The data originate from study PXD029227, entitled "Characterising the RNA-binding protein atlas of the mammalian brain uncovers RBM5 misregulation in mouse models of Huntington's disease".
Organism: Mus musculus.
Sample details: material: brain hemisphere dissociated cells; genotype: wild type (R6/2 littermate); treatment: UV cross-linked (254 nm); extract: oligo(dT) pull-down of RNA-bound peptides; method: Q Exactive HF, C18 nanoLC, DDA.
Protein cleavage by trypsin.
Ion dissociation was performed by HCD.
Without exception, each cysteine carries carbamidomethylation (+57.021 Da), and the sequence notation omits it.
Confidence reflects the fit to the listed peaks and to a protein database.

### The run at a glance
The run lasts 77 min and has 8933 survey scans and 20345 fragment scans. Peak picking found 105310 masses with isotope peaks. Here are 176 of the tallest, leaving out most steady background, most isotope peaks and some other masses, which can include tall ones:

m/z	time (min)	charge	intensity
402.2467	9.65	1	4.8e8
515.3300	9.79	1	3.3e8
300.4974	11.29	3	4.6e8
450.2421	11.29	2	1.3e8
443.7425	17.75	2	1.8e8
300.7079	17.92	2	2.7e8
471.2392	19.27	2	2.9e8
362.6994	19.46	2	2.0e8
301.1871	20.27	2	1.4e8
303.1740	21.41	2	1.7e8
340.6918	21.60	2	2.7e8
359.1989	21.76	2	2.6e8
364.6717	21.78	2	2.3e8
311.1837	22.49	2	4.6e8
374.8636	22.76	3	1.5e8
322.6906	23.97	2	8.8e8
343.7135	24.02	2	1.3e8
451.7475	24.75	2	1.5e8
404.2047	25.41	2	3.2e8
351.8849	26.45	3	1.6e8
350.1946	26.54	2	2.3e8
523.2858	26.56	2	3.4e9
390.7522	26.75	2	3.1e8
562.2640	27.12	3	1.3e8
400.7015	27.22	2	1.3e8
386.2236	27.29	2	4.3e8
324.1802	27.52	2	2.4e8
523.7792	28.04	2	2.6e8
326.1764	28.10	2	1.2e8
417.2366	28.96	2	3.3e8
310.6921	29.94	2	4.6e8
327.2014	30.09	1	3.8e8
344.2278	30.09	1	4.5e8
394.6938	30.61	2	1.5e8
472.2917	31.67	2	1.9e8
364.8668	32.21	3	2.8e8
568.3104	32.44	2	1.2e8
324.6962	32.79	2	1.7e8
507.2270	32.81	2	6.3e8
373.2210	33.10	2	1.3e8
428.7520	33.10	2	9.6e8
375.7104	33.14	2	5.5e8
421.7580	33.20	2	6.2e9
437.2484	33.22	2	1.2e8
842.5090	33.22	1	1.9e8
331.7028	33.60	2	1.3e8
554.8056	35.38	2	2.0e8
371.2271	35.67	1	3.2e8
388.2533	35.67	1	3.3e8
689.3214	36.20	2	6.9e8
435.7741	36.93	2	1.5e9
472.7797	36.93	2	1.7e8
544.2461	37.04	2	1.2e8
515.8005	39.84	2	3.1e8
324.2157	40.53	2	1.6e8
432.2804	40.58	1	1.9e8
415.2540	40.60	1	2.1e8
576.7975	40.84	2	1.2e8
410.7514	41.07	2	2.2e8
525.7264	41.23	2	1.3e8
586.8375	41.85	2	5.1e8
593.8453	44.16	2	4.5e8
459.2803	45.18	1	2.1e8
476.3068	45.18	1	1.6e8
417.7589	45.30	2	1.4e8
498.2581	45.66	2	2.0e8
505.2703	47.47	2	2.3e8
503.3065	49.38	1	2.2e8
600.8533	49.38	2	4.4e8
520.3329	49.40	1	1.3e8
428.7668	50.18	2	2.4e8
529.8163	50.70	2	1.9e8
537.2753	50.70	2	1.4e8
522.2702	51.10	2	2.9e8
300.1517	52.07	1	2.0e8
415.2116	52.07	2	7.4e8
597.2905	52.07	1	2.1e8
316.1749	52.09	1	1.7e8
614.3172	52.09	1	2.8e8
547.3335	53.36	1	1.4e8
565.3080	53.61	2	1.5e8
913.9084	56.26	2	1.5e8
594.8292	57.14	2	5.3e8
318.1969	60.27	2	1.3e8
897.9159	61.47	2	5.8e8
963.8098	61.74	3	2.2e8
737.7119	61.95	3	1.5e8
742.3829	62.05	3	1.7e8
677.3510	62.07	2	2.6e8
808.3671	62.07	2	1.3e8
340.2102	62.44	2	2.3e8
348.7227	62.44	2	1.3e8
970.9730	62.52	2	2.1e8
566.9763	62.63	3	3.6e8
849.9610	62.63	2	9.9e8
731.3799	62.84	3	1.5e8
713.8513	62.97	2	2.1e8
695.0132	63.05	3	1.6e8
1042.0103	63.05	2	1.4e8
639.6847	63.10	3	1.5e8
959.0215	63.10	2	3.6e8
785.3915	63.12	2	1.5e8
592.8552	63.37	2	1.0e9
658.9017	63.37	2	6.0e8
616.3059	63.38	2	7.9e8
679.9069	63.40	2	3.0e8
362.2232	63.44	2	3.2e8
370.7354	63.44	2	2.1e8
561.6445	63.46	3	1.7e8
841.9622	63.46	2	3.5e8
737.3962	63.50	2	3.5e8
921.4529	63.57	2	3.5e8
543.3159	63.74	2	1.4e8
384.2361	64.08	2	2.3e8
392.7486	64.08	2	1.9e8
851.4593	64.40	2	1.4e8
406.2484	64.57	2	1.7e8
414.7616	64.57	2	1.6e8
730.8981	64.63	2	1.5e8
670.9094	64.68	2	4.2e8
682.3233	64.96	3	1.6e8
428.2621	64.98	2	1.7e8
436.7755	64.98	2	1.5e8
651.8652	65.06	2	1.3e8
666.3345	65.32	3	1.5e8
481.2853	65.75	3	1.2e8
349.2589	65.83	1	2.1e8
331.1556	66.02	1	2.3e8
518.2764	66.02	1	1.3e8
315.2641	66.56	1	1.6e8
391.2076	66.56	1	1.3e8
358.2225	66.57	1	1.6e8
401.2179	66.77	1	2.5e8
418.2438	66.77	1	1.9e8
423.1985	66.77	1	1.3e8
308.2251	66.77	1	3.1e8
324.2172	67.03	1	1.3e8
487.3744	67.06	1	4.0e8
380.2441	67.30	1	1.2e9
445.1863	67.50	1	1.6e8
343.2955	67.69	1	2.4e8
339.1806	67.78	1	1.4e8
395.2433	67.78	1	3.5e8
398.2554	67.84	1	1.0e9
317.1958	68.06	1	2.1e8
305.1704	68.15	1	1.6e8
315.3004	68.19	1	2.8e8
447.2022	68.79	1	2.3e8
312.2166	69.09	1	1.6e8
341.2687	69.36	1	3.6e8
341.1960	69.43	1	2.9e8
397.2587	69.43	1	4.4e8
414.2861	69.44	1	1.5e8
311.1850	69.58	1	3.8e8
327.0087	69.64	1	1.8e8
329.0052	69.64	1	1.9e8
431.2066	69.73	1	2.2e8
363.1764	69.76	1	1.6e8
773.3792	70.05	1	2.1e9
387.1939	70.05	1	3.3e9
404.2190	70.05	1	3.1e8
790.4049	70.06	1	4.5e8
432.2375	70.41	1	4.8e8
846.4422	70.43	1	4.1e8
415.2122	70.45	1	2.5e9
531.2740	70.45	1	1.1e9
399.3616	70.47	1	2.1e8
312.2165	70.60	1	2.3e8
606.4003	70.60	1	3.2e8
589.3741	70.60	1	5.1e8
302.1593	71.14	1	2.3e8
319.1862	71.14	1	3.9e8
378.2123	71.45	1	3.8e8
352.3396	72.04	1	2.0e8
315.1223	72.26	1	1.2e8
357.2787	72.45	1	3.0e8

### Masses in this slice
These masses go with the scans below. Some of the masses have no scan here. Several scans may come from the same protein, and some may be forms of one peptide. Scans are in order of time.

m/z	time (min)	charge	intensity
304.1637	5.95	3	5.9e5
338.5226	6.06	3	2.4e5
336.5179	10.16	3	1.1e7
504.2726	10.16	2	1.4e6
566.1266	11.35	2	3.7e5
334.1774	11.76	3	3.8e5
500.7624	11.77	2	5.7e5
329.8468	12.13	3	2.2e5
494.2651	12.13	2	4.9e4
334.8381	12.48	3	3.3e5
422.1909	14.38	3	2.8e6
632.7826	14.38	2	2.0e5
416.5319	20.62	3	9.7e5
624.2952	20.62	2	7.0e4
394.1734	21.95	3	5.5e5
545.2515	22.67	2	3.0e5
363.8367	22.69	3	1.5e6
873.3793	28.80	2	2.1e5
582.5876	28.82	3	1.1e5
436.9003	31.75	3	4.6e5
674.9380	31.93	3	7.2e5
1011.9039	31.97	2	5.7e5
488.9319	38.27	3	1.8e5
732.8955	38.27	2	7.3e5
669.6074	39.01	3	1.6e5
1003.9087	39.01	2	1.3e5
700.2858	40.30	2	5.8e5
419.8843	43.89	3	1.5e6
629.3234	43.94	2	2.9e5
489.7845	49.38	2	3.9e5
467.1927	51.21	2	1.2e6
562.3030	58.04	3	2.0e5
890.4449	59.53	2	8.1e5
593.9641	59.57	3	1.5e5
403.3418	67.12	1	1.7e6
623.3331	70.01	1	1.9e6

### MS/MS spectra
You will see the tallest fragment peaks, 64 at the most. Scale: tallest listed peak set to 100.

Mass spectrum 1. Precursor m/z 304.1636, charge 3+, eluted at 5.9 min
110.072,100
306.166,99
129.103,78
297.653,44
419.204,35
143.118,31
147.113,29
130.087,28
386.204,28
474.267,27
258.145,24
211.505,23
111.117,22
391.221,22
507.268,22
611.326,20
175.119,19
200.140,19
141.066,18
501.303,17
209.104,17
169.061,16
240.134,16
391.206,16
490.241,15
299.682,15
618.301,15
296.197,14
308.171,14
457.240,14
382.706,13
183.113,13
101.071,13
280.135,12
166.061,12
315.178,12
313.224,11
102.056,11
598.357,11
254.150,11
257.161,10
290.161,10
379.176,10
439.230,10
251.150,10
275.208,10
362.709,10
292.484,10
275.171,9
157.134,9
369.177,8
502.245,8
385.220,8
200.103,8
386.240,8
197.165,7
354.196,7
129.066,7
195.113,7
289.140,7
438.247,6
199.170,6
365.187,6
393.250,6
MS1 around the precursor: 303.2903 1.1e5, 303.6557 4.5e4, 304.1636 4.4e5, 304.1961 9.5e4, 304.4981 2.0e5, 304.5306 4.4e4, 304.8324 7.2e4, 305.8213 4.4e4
Interpreted peaks: 101.07 imm Q, 102.06 a1, 110.07 imm H, 129.10 y1-H2O, 130.09 y1-NH3, 147.11 y1, 169.06 b2-H2O, 200.10 int AQ, 209.10 int HA, 251.15 int IH, 257.16 y2-H2O, 258.15 y2-NH3, 275.17 y2, 297.65 y5-NH3(2+), 306.17 y5(2+), 308.17 int GIH, 354.20 y6-NH3(2+), 362.71 y6(2+), 382.71 y7-NH3(2+), 385.22 y3-H2O, 386.20 y3-NH3, 391.22 y7(2+), 419.20 b4-H2O, 457.24 y4-NH3, 474.27 y4, 490.24 b5-H2O, 611.33 y5, 618.30 b6-H2O
Hits:
1. EGIHAQQK 0.99

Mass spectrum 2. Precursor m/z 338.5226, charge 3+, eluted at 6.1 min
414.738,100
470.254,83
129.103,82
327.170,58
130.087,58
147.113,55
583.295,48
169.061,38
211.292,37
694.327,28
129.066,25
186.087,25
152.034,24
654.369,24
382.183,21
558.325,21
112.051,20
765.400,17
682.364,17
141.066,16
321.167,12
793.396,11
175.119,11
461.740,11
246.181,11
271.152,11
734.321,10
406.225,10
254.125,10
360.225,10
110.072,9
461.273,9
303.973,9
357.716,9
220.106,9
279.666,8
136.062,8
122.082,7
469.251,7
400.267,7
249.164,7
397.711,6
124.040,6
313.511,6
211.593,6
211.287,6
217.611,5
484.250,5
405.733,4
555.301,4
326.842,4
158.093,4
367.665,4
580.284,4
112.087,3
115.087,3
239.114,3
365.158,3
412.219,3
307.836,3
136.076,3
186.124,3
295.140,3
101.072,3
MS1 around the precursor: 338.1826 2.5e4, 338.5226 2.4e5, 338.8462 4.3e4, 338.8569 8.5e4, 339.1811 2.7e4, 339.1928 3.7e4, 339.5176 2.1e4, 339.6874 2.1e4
Interpreted peaks: 101.07 imm Q, 112.09 imm R-NH3, 129.10 y1-H2O, 130.09 y1-NH3, 147.11 y1, 158.09 a2, 169.06 b2-NH3, 186.09 b2, 220.11 b4-NH3(2+), 246.18 y2, 271.15 y5-NH3(2+), 279.67 y5(2+), 357.72 y6(2+), 360.23 y3, 405.73 y7-H2O(2+), 406.23 y7-NH3(2+), 412.22 int PTNV, 414.74 y7(2+), 461.27 y4, 469.25 int NRPT, 470.25 y8-NH3(2+), 558.33 y5
Hits:
1. GQNRPTNVK 0.99

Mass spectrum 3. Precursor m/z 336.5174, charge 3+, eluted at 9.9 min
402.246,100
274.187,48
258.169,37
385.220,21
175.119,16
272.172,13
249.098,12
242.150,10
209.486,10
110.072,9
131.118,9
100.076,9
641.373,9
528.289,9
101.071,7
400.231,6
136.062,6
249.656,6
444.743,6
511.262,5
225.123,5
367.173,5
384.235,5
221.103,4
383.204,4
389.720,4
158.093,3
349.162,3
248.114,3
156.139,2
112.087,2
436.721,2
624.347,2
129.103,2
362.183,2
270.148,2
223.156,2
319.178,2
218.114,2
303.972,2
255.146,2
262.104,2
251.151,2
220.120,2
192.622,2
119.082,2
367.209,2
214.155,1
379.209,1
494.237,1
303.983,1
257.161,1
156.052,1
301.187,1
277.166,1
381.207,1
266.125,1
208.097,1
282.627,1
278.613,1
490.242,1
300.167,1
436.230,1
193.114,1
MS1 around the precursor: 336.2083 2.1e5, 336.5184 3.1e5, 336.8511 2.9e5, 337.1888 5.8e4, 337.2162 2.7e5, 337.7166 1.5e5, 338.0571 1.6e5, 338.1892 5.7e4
Interpreted peaks: 101.07 imm Q, 110.07 imm H, 112.09 imm R-NH3, 158.09 y1-NH3, 175.12 y1, 255.15 y2-NH3, 272.17 y2, 349.16 b3-H2O, 367.17 b3, 379.21 int QHI, 381.21 y6-NH3(2+), 383.20 y3-NH3, 389.72 y6(2+), 400.23 y3, 511.26 y4-NH3, 528.29 y4, 624.35 y5-NH3, 641.37 y5
Hits:
1. TQHIQQPR 0.99

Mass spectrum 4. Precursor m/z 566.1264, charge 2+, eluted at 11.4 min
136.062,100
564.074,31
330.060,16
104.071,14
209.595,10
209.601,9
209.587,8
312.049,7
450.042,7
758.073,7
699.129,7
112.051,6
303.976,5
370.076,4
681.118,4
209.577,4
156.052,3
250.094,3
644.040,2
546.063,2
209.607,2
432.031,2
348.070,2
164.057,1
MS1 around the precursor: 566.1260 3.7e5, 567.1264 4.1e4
Interpreted peaks: -
Hits: no confident match

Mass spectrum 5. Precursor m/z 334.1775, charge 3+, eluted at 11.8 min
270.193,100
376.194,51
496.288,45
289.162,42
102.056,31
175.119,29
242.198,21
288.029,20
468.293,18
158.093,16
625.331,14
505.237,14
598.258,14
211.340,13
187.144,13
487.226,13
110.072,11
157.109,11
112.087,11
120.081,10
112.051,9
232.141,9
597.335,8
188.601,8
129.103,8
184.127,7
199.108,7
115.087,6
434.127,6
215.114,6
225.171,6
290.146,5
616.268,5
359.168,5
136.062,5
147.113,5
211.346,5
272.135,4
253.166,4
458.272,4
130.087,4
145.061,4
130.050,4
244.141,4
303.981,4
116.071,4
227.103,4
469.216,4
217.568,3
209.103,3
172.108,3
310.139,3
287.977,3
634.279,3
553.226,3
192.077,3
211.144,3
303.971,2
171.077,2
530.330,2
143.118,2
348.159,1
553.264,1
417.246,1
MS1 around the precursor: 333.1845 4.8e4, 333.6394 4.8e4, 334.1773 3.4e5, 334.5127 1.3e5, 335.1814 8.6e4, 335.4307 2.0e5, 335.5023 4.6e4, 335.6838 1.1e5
Interpreted peaks: 102.06 imm E, 112.09 imm R-NH3, 145.06 int SG, 157.11 y1-H2O, 158.09 y1-NH3, 175.12 y1, 184.13 b3(2+), 188.60 y4(2+), 199.11 int PE-CO, 211.14 int LP, 215.11 y2-NH3, 227.10 int PE, 232.14 y2, 242.20 a2, 253.17 b2-NH3, 270.19 b2, 272.14 y3-NH3, 289.16 y3, 359.17 y4-NH3, 376.19 y4, 468.29 a4, 487.23 y5-H2O, 496.29 b4, 505.24 y5, 597.34 a5, 616.27 y6-H2O, 625.33 b5, 634.28 y6
Hits:
1. RLPEESGGR 0.99

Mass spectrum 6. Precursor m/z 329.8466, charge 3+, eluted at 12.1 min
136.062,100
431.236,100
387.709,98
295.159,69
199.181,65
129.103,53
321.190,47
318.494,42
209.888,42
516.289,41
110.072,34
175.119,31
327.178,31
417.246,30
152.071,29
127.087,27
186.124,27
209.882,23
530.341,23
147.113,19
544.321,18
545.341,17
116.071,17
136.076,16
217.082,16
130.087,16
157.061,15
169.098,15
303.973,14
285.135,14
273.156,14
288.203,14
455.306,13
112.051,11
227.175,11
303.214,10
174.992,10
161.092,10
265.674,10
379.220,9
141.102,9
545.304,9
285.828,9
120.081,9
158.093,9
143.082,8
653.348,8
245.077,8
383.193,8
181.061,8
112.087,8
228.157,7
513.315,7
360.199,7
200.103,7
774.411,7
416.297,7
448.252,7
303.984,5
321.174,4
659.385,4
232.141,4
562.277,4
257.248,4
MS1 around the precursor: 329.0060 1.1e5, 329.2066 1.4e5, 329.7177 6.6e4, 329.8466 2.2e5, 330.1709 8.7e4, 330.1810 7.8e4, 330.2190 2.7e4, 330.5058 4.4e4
Interpreted peaks: 112.09 imm R-NH3, 129.10 y1-H2O, 130.09 y1-NH3, 147.11 y1, 186.12 a2, 265.67 y4(2+), 303.21 y2, 321.19 y5-H2O(2+), 387.71 y6(2+), 416.30 y3, 513.32 y4-NH3, 530.34 y4, 659.39 y5, 774.41 y6
Hits:
1. NVDENIRK 0.99

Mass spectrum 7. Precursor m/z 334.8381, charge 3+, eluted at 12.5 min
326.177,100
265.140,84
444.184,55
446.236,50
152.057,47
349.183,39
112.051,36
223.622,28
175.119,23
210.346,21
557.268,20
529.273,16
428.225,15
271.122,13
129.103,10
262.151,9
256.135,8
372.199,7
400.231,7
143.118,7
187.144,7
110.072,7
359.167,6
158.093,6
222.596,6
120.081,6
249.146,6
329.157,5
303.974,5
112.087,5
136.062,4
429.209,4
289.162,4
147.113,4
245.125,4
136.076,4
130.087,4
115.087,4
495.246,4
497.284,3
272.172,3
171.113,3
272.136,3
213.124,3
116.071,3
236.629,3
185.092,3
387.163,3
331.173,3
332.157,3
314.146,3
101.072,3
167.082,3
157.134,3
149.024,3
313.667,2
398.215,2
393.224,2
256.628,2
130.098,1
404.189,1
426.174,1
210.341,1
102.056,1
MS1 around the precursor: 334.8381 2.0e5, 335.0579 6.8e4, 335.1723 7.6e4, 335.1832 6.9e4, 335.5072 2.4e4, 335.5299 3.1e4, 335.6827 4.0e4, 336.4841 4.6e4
Interpreted peaks: 112.09 imm R-NH3, 158.09 y1-NH3, 175.12 y1, 222.60 b4(2+), 223.62 y4(2+), 245.13 y2-NH3, 262.15 y2, 329.16 b3, 331.17 y3-H2O, 332.16 y3-NH3, 349.18 y3, 387.16 int DRD, 426.17 b4-H2O, 428.23 y4-H2O, 429.21 y4-NH3, 444.18 b4, 446.24 y4, 529.27 a5, 557.27 b5
Hits:
1. GDRDLPSSR 0.99

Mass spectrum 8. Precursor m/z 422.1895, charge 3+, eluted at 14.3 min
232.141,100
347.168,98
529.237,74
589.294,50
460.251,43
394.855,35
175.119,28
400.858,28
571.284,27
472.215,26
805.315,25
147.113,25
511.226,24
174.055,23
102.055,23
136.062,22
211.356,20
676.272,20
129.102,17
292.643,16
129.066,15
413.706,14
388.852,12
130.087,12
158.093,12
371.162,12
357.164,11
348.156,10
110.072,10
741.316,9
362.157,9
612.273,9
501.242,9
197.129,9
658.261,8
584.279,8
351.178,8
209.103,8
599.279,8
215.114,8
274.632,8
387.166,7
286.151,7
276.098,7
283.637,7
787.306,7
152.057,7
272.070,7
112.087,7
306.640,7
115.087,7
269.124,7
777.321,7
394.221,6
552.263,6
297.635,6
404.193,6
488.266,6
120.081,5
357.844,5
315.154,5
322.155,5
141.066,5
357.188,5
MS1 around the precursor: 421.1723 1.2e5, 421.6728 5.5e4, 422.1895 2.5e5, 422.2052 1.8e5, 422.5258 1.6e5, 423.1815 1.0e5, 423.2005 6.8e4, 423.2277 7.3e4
Interpreted peaks: 102.06 a1, 112.09 imm R-NH3, 158.09 y1-NH3, 175.12 y1, 215.11 y2-NH3, 232.14 y2, 269.12 b2-NH3, 286.15 b2, 347.17 y3, 357.19 b3, 400.86 precursor-CH4SO(3+), 460.25 y4, 472.22 b4, 501.24 a5, 511.23 b5-H2O, 529.24 b5, 571.28 y5-H2O, 589.29 y5, 612.27 b6-CH4SO, 658.26 b6-H2O, 676.27 b6, 741.32 b7-CH4SO, 777.32 a7, 787.31 b7-H2O, 805.32 b7
Hits:
1. ERAN[Deamidated]GM[Oxidation]ELDGR 0.99

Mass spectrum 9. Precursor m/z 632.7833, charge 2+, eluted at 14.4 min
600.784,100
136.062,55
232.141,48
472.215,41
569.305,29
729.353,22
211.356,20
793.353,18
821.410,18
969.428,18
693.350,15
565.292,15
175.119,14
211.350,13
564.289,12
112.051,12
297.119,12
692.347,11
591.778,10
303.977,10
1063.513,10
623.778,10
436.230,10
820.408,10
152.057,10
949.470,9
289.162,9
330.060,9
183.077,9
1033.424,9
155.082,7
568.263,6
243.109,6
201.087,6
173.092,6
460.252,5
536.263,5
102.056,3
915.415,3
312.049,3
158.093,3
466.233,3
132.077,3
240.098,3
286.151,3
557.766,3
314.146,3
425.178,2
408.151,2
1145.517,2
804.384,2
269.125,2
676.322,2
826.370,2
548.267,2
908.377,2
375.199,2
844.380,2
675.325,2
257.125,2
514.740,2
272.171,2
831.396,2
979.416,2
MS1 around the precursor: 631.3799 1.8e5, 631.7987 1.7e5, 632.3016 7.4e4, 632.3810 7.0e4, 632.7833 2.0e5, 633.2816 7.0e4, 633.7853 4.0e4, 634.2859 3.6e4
The same neutral mass as scan 8, in a different charge state and at about the same time. Recurring here: that scan's b2, b4, y1, y2 and y4.
Interpreted peaks: 102.06 a1, 158.09 y1-NH3, 175.12 y1, 232.14 y2, 269.13 b2-NH3, 286.15 b2, 460.25 y4, 472.22 b4, 536.26 y10-CH4SO(2+), 568.26 y10(2+), 600.78 precursor-CH4SO(2+), 623.78 precursor-H2O(2+), 729.35 y7-CH4SO, 793.35 y7, 844.38 y8-CH4SO, 908.38 y8, 915.42 y9-CH4SO, 969.43 b9-CH4SO, 979.42 y9, 1033.42 b9
Hits:
1. ERAN[Deamidated]GM[Oxidation]ELDGR 0.99

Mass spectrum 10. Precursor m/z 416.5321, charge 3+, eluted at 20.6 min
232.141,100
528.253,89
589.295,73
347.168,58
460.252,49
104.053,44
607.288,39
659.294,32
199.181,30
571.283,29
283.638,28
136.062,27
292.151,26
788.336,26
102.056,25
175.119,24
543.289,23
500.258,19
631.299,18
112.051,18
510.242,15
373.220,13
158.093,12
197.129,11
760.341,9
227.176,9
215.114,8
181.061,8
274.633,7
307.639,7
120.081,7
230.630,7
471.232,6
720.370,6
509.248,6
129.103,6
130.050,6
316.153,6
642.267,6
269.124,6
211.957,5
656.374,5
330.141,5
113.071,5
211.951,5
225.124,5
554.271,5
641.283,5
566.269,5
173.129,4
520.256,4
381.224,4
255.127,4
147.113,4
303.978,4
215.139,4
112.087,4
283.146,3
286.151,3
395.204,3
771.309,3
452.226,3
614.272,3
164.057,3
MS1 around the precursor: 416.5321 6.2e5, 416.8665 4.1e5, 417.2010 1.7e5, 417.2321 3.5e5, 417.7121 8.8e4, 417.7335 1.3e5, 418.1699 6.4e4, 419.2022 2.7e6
Relative to scan 8, the neutral mass is about 16.97 Da lighter. Shared peaks include scan 8's b2, y1, y2, y3, y4 and y5. Moved by the same mass: that scan's b6 to 659.29, b7 to 788.34.
Interpreted peaks: 102.06 a1, 104.05 imm M, 112.09 imm R-NH3, 158.09 y1-NH3, 175.12 y1, 215.11 y2-NH3, 230.63 y4(2+), 232.14 y2, 269.12 b2-NH3, 286.15 b2, 330.14 y3-NH3, 347.17 y3, 460.25 y4, 471.23 b4, 500.26 a5, 510.24 b5-H2O, 528.25 b5, 571.28 y5-H2O, 589.30 y5, 631.30 a6, 641.28 b6-H2O, 642.27 b6-NH3, 659.29 b6, 760.34 a7, 771.31 b7-NH3, 788.34 b7
Hits:
1. ERANGMELDGR 0.99

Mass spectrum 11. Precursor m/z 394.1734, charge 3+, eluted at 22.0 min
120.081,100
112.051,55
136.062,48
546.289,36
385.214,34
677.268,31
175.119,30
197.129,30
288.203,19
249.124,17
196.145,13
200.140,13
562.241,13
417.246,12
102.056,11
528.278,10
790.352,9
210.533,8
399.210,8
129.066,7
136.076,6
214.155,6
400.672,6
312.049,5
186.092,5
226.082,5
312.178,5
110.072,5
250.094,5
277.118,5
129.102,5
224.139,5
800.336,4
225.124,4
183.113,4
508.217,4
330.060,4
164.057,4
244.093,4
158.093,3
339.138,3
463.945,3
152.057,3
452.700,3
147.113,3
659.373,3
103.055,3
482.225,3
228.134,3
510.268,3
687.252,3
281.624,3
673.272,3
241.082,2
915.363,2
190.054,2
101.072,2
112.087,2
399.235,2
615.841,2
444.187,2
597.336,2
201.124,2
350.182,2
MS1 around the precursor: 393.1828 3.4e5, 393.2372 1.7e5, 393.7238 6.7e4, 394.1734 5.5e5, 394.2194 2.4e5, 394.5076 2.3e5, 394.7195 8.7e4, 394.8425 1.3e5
Interpreted peaks: 102.06 imm E, 110.07 imm H, 112.09 imm R-NH3, 120.08 imm F, 158.09 y1-NH3, 175.12 y1, 249.12 a2, 277.12 b2, 281.62 y4(2+), 312.18 y2, 339.14 y5(2+), 399.21 y3, 444.19 y7-NH3(2+), 452.70 y7(2+), 508.22 y8-H2O(2+), 562.24 y4, 677.27 y5, 790.35 y6
Hits:
1. FENLDM[Dioxidation]SHR 0.90

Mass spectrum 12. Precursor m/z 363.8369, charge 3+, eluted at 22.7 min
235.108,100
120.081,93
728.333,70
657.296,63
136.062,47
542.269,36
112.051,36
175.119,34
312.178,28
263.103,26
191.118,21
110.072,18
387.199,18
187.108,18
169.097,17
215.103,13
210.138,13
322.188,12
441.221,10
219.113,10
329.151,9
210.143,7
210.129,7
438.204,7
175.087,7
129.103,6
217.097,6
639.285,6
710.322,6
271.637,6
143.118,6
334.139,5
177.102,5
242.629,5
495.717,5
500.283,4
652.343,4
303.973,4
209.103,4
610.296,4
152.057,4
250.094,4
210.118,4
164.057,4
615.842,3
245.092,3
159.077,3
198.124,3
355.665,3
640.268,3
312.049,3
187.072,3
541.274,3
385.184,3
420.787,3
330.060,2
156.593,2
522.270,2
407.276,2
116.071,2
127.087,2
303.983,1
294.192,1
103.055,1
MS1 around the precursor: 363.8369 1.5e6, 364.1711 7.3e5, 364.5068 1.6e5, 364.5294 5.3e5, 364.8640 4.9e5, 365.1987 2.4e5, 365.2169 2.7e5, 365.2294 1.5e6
Interpreted peaks: 110.07 imm H, 120.08 imm F, 156.59 y2(2+), 159.08 int AD-CO, 175.12 y1, 187.07 int AD, 187.11 a2, 191.12 int FA-CO, 215.10 b2, 219.11 int FA, 235.11 int DF-CO, 263.10 int DF, 271.64 y4(2+), 312.18 y2, 329.15 y5(2+), 334.14 int DFA, 355.67 y6-H2O(2+), 438.20 y7(2+), 441.22 y3, 495.72 y8(2+), 542.27 y4, 639.29 y5-H2O, 640.27 y5-NH3, 657.30 y5, 710.32 y6-H2O, 728.33 y6
Hits:
1. VDFADTEHR 0.99

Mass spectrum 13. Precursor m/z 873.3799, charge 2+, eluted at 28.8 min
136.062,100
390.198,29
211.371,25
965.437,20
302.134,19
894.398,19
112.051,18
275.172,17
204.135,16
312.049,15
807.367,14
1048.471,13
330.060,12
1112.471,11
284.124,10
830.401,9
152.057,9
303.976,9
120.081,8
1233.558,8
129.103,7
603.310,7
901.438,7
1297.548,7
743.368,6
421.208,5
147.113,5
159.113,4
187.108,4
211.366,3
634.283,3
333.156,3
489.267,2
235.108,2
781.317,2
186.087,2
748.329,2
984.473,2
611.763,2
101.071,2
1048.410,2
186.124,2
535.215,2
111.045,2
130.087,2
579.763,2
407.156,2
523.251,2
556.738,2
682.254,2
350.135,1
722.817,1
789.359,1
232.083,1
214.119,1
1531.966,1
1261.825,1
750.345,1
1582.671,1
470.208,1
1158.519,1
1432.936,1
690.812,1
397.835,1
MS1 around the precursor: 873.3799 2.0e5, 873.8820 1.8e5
Interpreted peaks: 101.07 imm Q, 120.08 imm F, 129.10 y1-H2O, 130.09 y1-NH3, 147.11 y1, 159.11 a2, 186.09 int GQ, 186.12 y2-H2O, 187.11 b2, 204.14 y2, 214.12 int NV, 275.17 y3, 284.12 b3-H2O, 302.13 b3, 333.16 int FGQ, 350.14 int SDF, 390.20 y4, 407.16 int SDFG, 489.27 y5, 556.74 y11(2+), 603.31 y6, 611.76 y12-H2O(2+), 634.28 b6, 690.81 y14-CH4SO(2+), 722.82 y14(2+), 743.37 y8-CH4SO, 750.35 y7, 781.32 b7, 789.36 y8-H2O, 807.37 y8, 830.40 y9-CH4SO, 894.40 y9, 901.44 y10-CH4SO, 965.44 y10, 1048.47 y11-CH4SO, 1112.47 y11, 1233.56 y13-CH4SO, 1297.55 y13, 1582.67 y16-CH4SO
Hits:
1. VSDFGQM[Oxidation]ASGM[Oxidation]NVDAGK 0.99

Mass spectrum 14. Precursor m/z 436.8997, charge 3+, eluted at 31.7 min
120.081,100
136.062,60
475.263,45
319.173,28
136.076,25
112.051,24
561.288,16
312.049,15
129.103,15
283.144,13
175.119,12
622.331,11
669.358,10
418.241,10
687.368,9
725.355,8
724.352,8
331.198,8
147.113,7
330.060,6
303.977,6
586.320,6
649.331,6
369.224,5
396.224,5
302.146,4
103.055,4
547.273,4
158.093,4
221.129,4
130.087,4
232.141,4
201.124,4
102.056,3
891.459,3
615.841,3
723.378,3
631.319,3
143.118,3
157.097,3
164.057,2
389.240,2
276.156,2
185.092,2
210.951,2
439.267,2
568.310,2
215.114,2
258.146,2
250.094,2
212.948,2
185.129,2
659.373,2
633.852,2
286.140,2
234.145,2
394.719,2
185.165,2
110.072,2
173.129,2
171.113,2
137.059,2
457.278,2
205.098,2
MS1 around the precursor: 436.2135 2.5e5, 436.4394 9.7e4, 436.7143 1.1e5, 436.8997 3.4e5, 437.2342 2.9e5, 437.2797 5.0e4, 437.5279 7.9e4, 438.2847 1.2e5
Interpreted peaks: 102.06 imm E, 120.08 imm F, 129.10 int GV-CO, 157.10 int GV, 158.09 y1-NH3, 175.12 y1, 205.10 int FG, 215.11 y2-NH3, 232.14 y2, 302.15 y3-NH3, 319.17 y3, 418.24 y4, 439.27 b4-H2O, 457.28 b4, 475.26 y5, 568.31 b5-H2O, 586.32 b5, 622.33 y6, 659.37 a6, 669.36 b6-H2O, 687.37 b6, 723.38 y7, 891.46 b8
Hits:
1. KLNTETFGVSGR 0.90

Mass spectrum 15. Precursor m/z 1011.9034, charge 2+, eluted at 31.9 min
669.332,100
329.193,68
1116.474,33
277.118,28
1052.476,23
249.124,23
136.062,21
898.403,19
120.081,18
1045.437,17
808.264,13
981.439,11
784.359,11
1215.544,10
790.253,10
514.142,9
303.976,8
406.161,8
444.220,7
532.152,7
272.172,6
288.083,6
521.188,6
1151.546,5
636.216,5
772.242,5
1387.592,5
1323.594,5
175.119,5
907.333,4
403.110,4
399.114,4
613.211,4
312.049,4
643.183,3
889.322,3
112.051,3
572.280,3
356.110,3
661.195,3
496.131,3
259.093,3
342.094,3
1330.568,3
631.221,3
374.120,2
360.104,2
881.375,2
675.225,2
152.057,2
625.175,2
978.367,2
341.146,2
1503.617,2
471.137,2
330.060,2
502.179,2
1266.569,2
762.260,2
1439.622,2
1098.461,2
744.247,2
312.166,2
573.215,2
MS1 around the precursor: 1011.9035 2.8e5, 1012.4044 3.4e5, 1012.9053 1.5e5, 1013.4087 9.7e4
Interpreted peaks: 120.08 imm F, 175.12 y1, 249.12 a2, 259.09 int EE, 272.17 y2, 277.12 b2, 288.08 int DDG, 312.17 y3-NH3, 329.19 y3, 341.15 int DPQ, 342.09 int EDD-H2O, 356.11 int EED-H2O, 360.10 int EDD, 374.12 int EED, 403.11 int DDGD, 406.16 b3, 444.22 y4, 521.19 b4, 572.28 y5, 636.22 b5, 669.33 y6, 675.23 b6-H2O, 784.36 y7, 790.25 b7-H2O, 808.26 b7, 881.38 y8-NH3, 889.32 b8-H2O, 898.40 y8, 907.33 b8, 978.37 b9, 981.44 y9-CH4SO, 1045.44 y9, 1052.48 y10-CH4SO, 1098.46 y10-H2O, 1116.47 y10, 1151.55 y11-CH4SO, 1215.54 y11, 1266.57 y12-CH4SO, 1323.59 y13-CH4SO, 1330.57 y12, 1387.59 y13
Hits:
1. FEEDDGDVAM[Oxidation]NDPQDGPR 0.99

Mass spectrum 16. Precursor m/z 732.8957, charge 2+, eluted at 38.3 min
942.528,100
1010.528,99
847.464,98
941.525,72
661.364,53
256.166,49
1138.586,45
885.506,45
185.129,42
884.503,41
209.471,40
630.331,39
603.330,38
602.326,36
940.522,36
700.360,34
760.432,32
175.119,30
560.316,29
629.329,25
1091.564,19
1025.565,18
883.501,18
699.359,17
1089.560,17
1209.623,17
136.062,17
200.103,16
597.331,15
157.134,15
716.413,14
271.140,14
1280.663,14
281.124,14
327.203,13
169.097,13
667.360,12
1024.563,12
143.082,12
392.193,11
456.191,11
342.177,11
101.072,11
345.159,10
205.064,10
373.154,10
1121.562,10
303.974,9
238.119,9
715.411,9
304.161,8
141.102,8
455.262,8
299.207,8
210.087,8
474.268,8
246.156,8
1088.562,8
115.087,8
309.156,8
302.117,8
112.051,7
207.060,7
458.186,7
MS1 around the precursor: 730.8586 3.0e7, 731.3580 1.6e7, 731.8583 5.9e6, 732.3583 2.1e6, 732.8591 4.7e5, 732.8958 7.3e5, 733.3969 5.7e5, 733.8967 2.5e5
Interpreted peaks: 101.07 imm Q, 157.13 a2, 175.12 y1, 185.13 b2, 246.16 y2, 256.17 b3, 271.14 int AAQ, 299.21 a4, 327.20 b4, 342.18 int AAAQ, 455.26 b5, 560.32 y6, 661.36 y7, 760.43 y8, 847.46 y9, 1010.53 y10, 1121.56 y11-NH3, 1138.59 y11, 1209.62 y12, 1280.66 y13
Hits:
1. IAAAQYSVTGSAVAR 0.99

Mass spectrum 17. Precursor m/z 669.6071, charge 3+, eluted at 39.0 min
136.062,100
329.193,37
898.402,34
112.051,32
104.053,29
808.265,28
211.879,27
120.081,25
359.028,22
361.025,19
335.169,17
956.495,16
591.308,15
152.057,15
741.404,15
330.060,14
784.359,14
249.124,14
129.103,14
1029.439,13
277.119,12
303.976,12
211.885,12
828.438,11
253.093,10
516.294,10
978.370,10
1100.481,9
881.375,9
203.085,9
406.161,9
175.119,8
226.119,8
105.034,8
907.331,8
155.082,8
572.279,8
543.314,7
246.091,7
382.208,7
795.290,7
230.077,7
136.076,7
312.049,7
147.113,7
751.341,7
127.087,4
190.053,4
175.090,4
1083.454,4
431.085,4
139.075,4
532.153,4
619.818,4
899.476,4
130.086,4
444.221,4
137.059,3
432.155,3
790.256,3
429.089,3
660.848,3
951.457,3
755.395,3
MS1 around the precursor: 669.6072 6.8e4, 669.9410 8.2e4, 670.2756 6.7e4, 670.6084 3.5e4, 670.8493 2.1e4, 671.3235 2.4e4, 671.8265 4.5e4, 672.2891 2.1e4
Compared with scan 15, the neutral mass is about 15.99 Da lighter. The peaks in common include scan 15's b8, b9, y1, y3, y4, y5, y7 and y8. Moved by the same mass: that scan's y9 to 1029.44, y10 to 1100.48.
Interpreted peaks: 104.05 imm M, 120.08 imm F, 175.12 y1, 249.12 a2, 277.12 b2, 329.19 y3, 335.17 y6(2+), 406.16 b3, 432.16 int AMND, 444.22 y4, 572.28 y5, 784.36 y7, 790.26 b7-H2O, 808.27 b7, 881.38 y8-NH3, 898.40 y8, 907.33 b8, 978.37 b9, 1029.44 y9, 1083.45 y10-NH3, 1100.48 y10
Hits:
1. FEEDDGDVAMNDPQDGPR 0.99

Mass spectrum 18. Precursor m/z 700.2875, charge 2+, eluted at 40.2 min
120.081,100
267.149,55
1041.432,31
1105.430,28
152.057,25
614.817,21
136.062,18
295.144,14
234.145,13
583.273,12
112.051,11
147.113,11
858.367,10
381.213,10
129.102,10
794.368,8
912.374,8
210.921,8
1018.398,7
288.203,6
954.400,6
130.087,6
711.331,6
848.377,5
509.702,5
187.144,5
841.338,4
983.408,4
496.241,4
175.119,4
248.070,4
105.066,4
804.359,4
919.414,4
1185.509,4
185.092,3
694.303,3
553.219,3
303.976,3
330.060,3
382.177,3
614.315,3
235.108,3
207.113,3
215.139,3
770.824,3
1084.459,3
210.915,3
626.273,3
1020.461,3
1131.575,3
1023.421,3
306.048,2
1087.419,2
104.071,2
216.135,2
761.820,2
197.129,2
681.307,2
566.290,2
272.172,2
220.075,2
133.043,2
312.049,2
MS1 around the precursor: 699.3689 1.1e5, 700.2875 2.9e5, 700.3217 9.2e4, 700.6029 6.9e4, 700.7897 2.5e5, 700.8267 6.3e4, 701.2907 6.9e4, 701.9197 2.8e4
Interpreted peaks: 120.08 imm F, 129.10 y1-H2O, 130.09 y1-NH3, 133.04 imm C(cam), 147.11 y1, 207.11 int FS-CO, 216.14 y2-H2O, 220.08 int SC-CO, 234.15 y2, 235.11 int FS, 248.07 int SC, 267.15 a2, 295.14 b2, 381.21 y3, 382.18 b3, 496.24 y4, 509.70 y8(2+), 553.22 y9(2+), 583.27 y5, 694.30 y6-NH3, 711.33 y6, 794.37 y7-CH4SO, 841.34 y7-NH3, 858.37 y7, 954.40 y8-CH4SO, 1018.40 y8, 1041.43 y9-CH4SO, 1087.42 y9-H2O, 1105.43 y9
Hits:
1. FFSCM[Oxidation]QSDFSK 0.99

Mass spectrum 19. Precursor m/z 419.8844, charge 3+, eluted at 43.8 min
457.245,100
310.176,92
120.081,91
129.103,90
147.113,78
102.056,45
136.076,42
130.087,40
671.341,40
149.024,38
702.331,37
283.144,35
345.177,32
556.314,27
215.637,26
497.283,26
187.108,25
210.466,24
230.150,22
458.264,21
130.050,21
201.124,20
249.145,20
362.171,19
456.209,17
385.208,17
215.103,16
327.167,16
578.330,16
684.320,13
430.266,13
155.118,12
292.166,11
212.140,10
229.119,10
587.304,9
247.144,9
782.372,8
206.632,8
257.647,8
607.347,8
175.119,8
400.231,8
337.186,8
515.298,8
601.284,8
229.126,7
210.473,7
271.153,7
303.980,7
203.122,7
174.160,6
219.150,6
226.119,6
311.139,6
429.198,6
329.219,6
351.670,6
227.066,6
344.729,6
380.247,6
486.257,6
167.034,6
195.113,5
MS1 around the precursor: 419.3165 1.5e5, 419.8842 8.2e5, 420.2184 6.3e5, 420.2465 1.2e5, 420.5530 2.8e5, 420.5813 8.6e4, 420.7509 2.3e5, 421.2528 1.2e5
Interpreted peaks: 102.06 imm E, 120.08 imm F, 129.10 y1-H2O, 130.09 y1-NH3, 136.08 imm Y, 147.11 y1, 187.11 int DV-CO, 201.12 int DI-CO, 212.14 b2-H2O, 215.10 int DV, 219.15 int VF-CO, 229.12 int DI, 229.13 y3(2+), 230.15 b2, 247.14 int VF, 283.14 int FY-CO, 292.17 y2-H2O, 310.18 y2, 311.14 int FY, 327.17 b3-H2O, 345.18 b3, 351.67 b6(2+), 362.17 int DVF, 430.27 a4, 457.25 y3, 458.26 b4, 486.26 int KDIE, 556.31 y4, 587.30 b5, 671.34 y5, 684.32 b6-H2O, 702.33 b6, 782.37 y6-H2O
Hits:
1. TKDIEDVFYK 0.99

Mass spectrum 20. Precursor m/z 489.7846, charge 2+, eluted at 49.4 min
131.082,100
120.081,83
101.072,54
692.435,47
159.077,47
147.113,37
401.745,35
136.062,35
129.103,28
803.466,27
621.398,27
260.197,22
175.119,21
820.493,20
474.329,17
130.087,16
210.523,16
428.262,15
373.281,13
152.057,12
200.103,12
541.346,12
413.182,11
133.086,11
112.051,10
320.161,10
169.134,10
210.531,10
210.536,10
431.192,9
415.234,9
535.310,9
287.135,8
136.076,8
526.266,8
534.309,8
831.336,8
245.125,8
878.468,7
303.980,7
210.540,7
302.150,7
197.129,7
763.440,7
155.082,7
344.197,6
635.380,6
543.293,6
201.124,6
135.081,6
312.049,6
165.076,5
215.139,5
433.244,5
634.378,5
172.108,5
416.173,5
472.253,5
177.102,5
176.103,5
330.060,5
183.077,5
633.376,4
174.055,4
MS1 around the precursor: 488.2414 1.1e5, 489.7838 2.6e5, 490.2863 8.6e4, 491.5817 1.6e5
Interpreted peaks: 101.07 imm Q, 120.08 imm F, 129.10 y1-H2O, 130.09 y1-NH3, 131.08 a2, 147.11 y1, 159.08 b2, 172.11 int AQ-CO, 197.13 int TL-H2O, 200.10 int AQ, 215.14 int TL, 260.20 y2, 287.14 b3, 302.15 int AFT-H2O, 320.16 int AFT, 373.28 y3, 401.75 y7-H2O(2+), 433.24 int AFTL, 474.33 y4, 621.40 y5, 692.44 y6, 803.47 y7-NH3, 820.49 y7
Hits:
1. SAQAFTLLK 0.99

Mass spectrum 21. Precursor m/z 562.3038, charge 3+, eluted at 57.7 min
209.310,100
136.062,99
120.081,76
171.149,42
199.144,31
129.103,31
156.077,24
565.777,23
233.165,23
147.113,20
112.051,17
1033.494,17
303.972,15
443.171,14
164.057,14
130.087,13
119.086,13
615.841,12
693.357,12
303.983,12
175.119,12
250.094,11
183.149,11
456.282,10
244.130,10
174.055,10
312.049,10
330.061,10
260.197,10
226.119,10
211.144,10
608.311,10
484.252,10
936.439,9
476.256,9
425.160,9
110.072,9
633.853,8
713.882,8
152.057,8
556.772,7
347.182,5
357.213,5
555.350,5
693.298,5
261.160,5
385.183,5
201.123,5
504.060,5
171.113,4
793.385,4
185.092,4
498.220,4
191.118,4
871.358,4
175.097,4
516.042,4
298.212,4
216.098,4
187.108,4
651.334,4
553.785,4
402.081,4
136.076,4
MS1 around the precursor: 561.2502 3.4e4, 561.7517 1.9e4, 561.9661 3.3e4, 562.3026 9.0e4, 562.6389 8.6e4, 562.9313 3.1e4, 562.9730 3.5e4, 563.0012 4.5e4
Interpreted peaks: 129.10 y1-H2O, 130.09 y1-NH3, 147.11 y1, 171.15 a2, 199.14 b2, 226.12 int VSG-H2O, 244.13 int VSG, 260.20 y2, 298.21 b3, 357.21 y3-H2O, 555.35 b6, 556.77 y10-H2O(2+), 565.78 y10(2+), 936.44 y8, 1033.49 y9
Hits:
1. VVVSGLPPSGSW[Oxidation]QDLK 0.35

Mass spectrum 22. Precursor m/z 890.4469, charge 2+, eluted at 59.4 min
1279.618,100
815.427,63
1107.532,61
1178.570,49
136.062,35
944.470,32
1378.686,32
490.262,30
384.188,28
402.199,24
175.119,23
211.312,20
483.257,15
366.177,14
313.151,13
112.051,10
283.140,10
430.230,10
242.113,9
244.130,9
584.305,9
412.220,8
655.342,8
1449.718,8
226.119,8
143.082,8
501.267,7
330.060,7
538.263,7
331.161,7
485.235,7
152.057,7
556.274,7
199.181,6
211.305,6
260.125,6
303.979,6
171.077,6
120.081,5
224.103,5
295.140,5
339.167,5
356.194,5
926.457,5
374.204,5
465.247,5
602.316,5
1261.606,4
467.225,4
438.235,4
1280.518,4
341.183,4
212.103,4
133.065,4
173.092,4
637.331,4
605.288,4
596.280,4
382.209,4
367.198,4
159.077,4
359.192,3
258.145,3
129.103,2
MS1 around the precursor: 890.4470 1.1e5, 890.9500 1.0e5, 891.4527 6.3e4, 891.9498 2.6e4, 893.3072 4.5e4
Interpreted peaks: 143.08 b2, 159.08 int SA, 173.09 int AT, 175.12 y1, 226.12 b3-H2O, 242.11 int ATS-H2O, 244.13 b3, 258.15 int SAV, 260.13 int ATS, 313.15 b4-H2O, 331.16 b4, 359.19 int TSAV, 374.20 a5, 384.19 b5-H2O, 402.20 b5, 483.26 b6-H2O, 490.26 y4, 501.27 b6, 584.31 b7-H2O, 602.32 b7, 605.29 y5, 655.34 b8-H2O, 815.43 y7, 926.46 y8-H2O, 944.47 y8, 1107.53 y9, 1178.57 y10, 1261.61 y11-H2O, 1279.62 y11, 1378.69 y12, 1449.72 y13
Hits:
1. AATSAVTAYEPLDSLDR 0.99

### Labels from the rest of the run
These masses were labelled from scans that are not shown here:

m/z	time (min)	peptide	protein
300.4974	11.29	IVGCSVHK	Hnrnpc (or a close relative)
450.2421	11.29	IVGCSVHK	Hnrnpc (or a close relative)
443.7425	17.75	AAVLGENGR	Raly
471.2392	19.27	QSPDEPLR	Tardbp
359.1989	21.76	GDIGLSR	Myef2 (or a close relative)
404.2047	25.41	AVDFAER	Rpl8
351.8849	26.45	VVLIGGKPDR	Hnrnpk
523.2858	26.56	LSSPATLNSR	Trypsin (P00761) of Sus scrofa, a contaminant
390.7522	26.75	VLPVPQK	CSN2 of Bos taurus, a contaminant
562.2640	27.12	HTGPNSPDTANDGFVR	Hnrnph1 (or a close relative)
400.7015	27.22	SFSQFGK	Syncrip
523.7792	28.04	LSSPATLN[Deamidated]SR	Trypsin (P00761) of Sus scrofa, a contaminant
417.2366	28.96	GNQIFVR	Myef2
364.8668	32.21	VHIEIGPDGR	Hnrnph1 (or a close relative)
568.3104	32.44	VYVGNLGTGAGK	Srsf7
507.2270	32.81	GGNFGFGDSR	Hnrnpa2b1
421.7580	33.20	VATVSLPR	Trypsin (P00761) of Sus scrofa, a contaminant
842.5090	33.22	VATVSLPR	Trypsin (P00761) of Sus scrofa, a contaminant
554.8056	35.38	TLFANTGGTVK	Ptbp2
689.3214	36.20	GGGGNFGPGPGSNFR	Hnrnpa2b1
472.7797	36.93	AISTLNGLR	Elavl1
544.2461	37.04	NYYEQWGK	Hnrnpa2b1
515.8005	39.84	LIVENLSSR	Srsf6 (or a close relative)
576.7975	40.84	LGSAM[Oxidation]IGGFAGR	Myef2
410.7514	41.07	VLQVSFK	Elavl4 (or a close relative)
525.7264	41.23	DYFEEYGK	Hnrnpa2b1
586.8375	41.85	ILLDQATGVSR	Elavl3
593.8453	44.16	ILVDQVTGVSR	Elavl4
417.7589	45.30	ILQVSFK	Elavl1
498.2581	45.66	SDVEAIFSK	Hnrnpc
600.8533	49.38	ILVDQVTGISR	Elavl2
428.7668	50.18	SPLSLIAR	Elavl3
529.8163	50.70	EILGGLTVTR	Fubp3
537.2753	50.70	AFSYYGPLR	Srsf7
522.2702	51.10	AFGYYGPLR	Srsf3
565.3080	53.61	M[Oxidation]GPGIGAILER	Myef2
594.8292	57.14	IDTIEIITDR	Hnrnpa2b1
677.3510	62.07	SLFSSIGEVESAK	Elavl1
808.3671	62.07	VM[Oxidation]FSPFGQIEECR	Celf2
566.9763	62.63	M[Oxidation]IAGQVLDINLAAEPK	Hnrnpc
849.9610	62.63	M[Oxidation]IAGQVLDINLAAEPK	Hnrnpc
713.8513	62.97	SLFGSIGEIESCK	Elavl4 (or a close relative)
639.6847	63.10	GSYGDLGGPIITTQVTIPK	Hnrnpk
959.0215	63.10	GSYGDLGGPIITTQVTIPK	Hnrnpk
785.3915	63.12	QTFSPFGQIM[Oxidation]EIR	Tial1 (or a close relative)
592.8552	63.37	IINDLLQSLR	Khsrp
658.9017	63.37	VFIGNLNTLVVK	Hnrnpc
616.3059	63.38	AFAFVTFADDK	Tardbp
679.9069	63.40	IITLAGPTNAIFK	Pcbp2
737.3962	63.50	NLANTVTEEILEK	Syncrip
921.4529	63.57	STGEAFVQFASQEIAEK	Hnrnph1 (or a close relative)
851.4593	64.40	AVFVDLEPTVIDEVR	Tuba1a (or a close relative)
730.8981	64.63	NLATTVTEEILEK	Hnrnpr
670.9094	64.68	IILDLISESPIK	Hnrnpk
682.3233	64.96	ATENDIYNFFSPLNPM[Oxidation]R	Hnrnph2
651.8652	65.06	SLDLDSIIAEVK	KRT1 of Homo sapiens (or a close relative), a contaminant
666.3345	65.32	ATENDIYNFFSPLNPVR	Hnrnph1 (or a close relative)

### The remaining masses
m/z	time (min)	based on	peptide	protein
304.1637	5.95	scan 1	EGIHAQQK	CSN1S1 of Bos taurus, a contaminant
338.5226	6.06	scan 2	GQNRPTNVK	Lsm14b
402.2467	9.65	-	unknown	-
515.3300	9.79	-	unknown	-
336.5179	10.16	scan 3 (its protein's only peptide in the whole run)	TQHIQQPR	Dap (rests on one peptide)
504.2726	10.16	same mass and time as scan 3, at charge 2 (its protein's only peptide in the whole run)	TQHIQQPR	Dap (rests on one peptide)
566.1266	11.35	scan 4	unknown	-
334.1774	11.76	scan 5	RLPEESGGR	Rbm15
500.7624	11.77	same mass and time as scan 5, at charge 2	RLPEESGGR	Rbm15
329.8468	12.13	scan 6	NVDENIRK	Pnn
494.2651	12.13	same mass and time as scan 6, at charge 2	NVDENIRK	Pnn
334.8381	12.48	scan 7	GDRDLPSSR	Rbm15
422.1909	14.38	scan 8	ERAN[Deamidated]GM[Oxidation]ELDGR	Tra2b (or a close relative)
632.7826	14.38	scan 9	ERAN[Deamidated]GM[Oxidation]ELDGR	Tra2b (or a close relative)
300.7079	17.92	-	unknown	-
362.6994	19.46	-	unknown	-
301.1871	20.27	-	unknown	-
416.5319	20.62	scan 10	ERANGMELDGR	Tra2b (or a close relative)
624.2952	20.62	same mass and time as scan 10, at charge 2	ERANGMELDGR	Tra2b (or a close relative)
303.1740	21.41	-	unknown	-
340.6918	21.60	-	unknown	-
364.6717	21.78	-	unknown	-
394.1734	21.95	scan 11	FENLDM[Dioxidation]SHR	Rbm15
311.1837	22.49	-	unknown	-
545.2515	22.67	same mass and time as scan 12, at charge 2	VDFADTEHR	Rbm15
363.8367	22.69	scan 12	VDFADTEHR	Rbm15
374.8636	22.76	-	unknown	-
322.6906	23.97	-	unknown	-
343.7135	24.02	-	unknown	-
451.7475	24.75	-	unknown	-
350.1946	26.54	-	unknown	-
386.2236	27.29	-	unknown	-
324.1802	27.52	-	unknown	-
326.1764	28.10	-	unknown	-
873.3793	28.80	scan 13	VSDFGQM[Oxidation]ASGM[Oxidation]NVDAGK	Map2
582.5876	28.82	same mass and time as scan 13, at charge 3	VSDFGQM[Oxidation]ASGM[Oxidation]NVDAGK	Map2
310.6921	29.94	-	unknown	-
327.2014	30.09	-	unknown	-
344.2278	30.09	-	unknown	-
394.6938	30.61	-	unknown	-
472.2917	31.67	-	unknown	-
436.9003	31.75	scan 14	KLNTETFGVSGR	Lsm14b
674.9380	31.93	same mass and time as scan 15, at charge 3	FEEDDGDVAM[Oxidation]NDPQDGPR	Nxf1
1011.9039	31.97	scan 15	FEEDDGDVAM[Oxidation]NDPQDGPR	Nxf1
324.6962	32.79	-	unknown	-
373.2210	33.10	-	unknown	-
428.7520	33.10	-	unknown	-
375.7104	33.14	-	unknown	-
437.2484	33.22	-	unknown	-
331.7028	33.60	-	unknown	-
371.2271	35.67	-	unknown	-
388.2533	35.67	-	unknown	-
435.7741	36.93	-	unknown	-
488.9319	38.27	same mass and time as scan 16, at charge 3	IAAAQYSVTGSAVAR	Snap91
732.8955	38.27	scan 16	IAAAQYSVTGSAVAR	Snap91
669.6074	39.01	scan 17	FEEDDGDVAMNDPQDGPR	Nxf1
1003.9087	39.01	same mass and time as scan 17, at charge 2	FEEDDGDVAMNDPQDGPR	Nxf1
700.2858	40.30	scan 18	FFSCM[Oxidation]QSDFSK	Sirt2
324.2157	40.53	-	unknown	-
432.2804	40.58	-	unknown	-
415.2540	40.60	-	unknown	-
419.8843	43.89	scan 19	TKDIEDVFYK	Srsf1
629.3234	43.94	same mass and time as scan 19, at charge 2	TKDIEDVFYK	Srsf1
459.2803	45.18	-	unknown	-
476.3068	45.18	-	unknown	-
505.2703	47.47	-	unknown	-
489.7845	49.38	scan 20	SAQAFTLLK	Nxf1
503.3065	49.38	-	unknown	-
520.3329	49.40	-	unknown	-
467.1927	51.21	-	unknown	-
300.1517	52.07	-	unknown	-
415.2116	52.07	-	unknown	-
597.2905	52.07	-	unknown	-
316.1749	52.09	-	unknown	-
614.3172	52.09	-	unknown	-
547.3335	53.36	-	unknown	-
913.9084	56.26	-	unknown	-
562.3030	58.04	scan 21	VVVSGLPPSGSW[Oxidation]QDLK (only a guess)	Srsf1, if the peptide is right
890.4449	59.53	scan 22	AATSAVTAYEPLDSLDR	Rbm15
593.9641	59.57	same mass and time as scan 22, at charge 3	AATSAVTAYEPLDSLDR	Rbm15
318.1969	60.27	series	probably a PEG-type polymer or detergent, in a series with steps of C2H4O	-
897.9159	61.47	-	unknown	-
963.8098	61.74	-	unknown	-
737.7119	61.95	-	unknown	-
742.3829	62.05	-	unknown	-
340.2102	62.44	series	probably a PEG-type polymer or detergent, in a series with steps of C2H4O	-
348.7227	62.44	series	probably a PEG-type polymer or detergent, in a series with steps of C2H4O	-
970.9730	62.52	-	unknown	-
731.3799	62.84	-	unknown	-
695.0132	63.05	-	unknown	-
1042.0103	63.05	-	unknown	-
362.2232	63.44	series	probably a PEG-type polymer or detergent, in a series with steps of C2H4O	-
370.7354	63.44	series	probably a PEG-type polymer or detergent, in a series with steps of C2H4O	-
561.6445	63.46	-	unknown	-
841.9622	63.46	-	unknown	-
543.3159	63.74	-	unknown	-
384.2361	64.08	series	probably a PEG-type polymer or detergent, in a series with steps of C2H4O	-
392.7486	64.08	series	probably a PEG-type polymer or detergent, in a series with steps of C2H4O	-
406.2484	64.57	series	probably a PEG-type polymer or detergent, in a series with steps of C2H4O	-
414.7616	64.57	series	probably a PEG-type polymer or detergent, in a series with steps of C2H4O	-
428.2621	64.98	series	probably a PEG-type polymer or detergent, in a series with steps of C2H4O	-
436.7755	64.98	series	probably a PEG-type polymer or detergent, in a series with steps of C2H4O	-
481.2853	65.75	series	probably a PEG-type polymer or detergent, in a series with steps of C2H4O	-
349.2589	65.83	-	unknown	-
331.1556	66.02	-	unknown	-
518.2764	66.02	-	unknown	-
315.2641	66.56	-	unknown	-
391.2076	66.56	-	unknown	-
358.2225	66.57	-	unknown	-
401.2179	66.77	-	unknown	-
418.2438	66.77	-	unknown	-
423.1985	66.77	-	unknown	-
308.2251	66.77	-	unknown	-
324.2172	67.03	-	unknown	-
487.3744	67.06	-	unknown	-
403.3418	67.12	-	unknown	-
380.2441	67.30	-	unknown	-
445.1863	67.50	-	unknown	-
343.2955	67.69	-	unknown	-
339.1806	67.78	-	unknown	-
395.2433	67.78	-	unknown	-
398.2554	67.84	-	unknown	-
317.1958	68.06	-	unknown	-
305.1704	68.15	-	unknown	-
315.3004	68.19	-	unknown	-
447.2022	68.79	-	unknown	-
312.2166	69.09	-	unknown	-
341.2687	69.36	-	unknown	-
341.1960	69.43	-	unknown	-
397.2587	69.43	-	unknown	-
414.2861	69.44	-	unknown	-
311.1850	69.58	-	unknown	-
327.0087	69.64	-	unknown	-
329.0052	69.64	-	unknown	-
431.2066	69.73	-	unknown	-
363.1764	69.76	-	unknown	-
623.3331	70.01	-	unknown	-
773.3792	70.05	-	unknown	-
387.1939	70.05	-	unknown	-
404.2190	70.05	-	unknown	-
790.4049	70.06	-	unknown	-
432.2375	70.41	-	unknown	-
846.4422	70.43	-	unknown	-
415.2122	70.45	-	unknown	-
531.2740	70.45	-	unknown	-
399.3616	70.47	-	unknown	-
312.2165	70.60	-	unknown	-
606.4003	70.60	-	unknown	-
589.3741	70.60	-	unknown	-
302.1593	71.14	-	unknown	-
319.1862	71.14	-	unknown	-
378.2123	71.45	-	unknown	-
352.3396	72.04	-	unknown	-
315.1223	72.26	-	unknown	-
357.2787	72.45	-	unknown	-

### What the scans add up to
- Scans 2 and 14: 2 peptides of Protein LSM14 homolog B (Lsm14b, Q8CGC4). These scans cover residues 235-243 and 340-351 of its 385 residues.
- Scans 5, 7, 11, 12 and 22: 5 peptides of RNA-binding protein 15 (Rbm15, Q0VBL3). These scans cover residues 420-428, 523-531, 599-615, 627-635 and 642-650 of its 962 residues.
- Scans 15, 17 and 20: 2 peptides of Nuclear RNA export factor 1 (Nxf1, Q99JX7). These scans cover residues 51-68 and 598-606 of its 618 residues.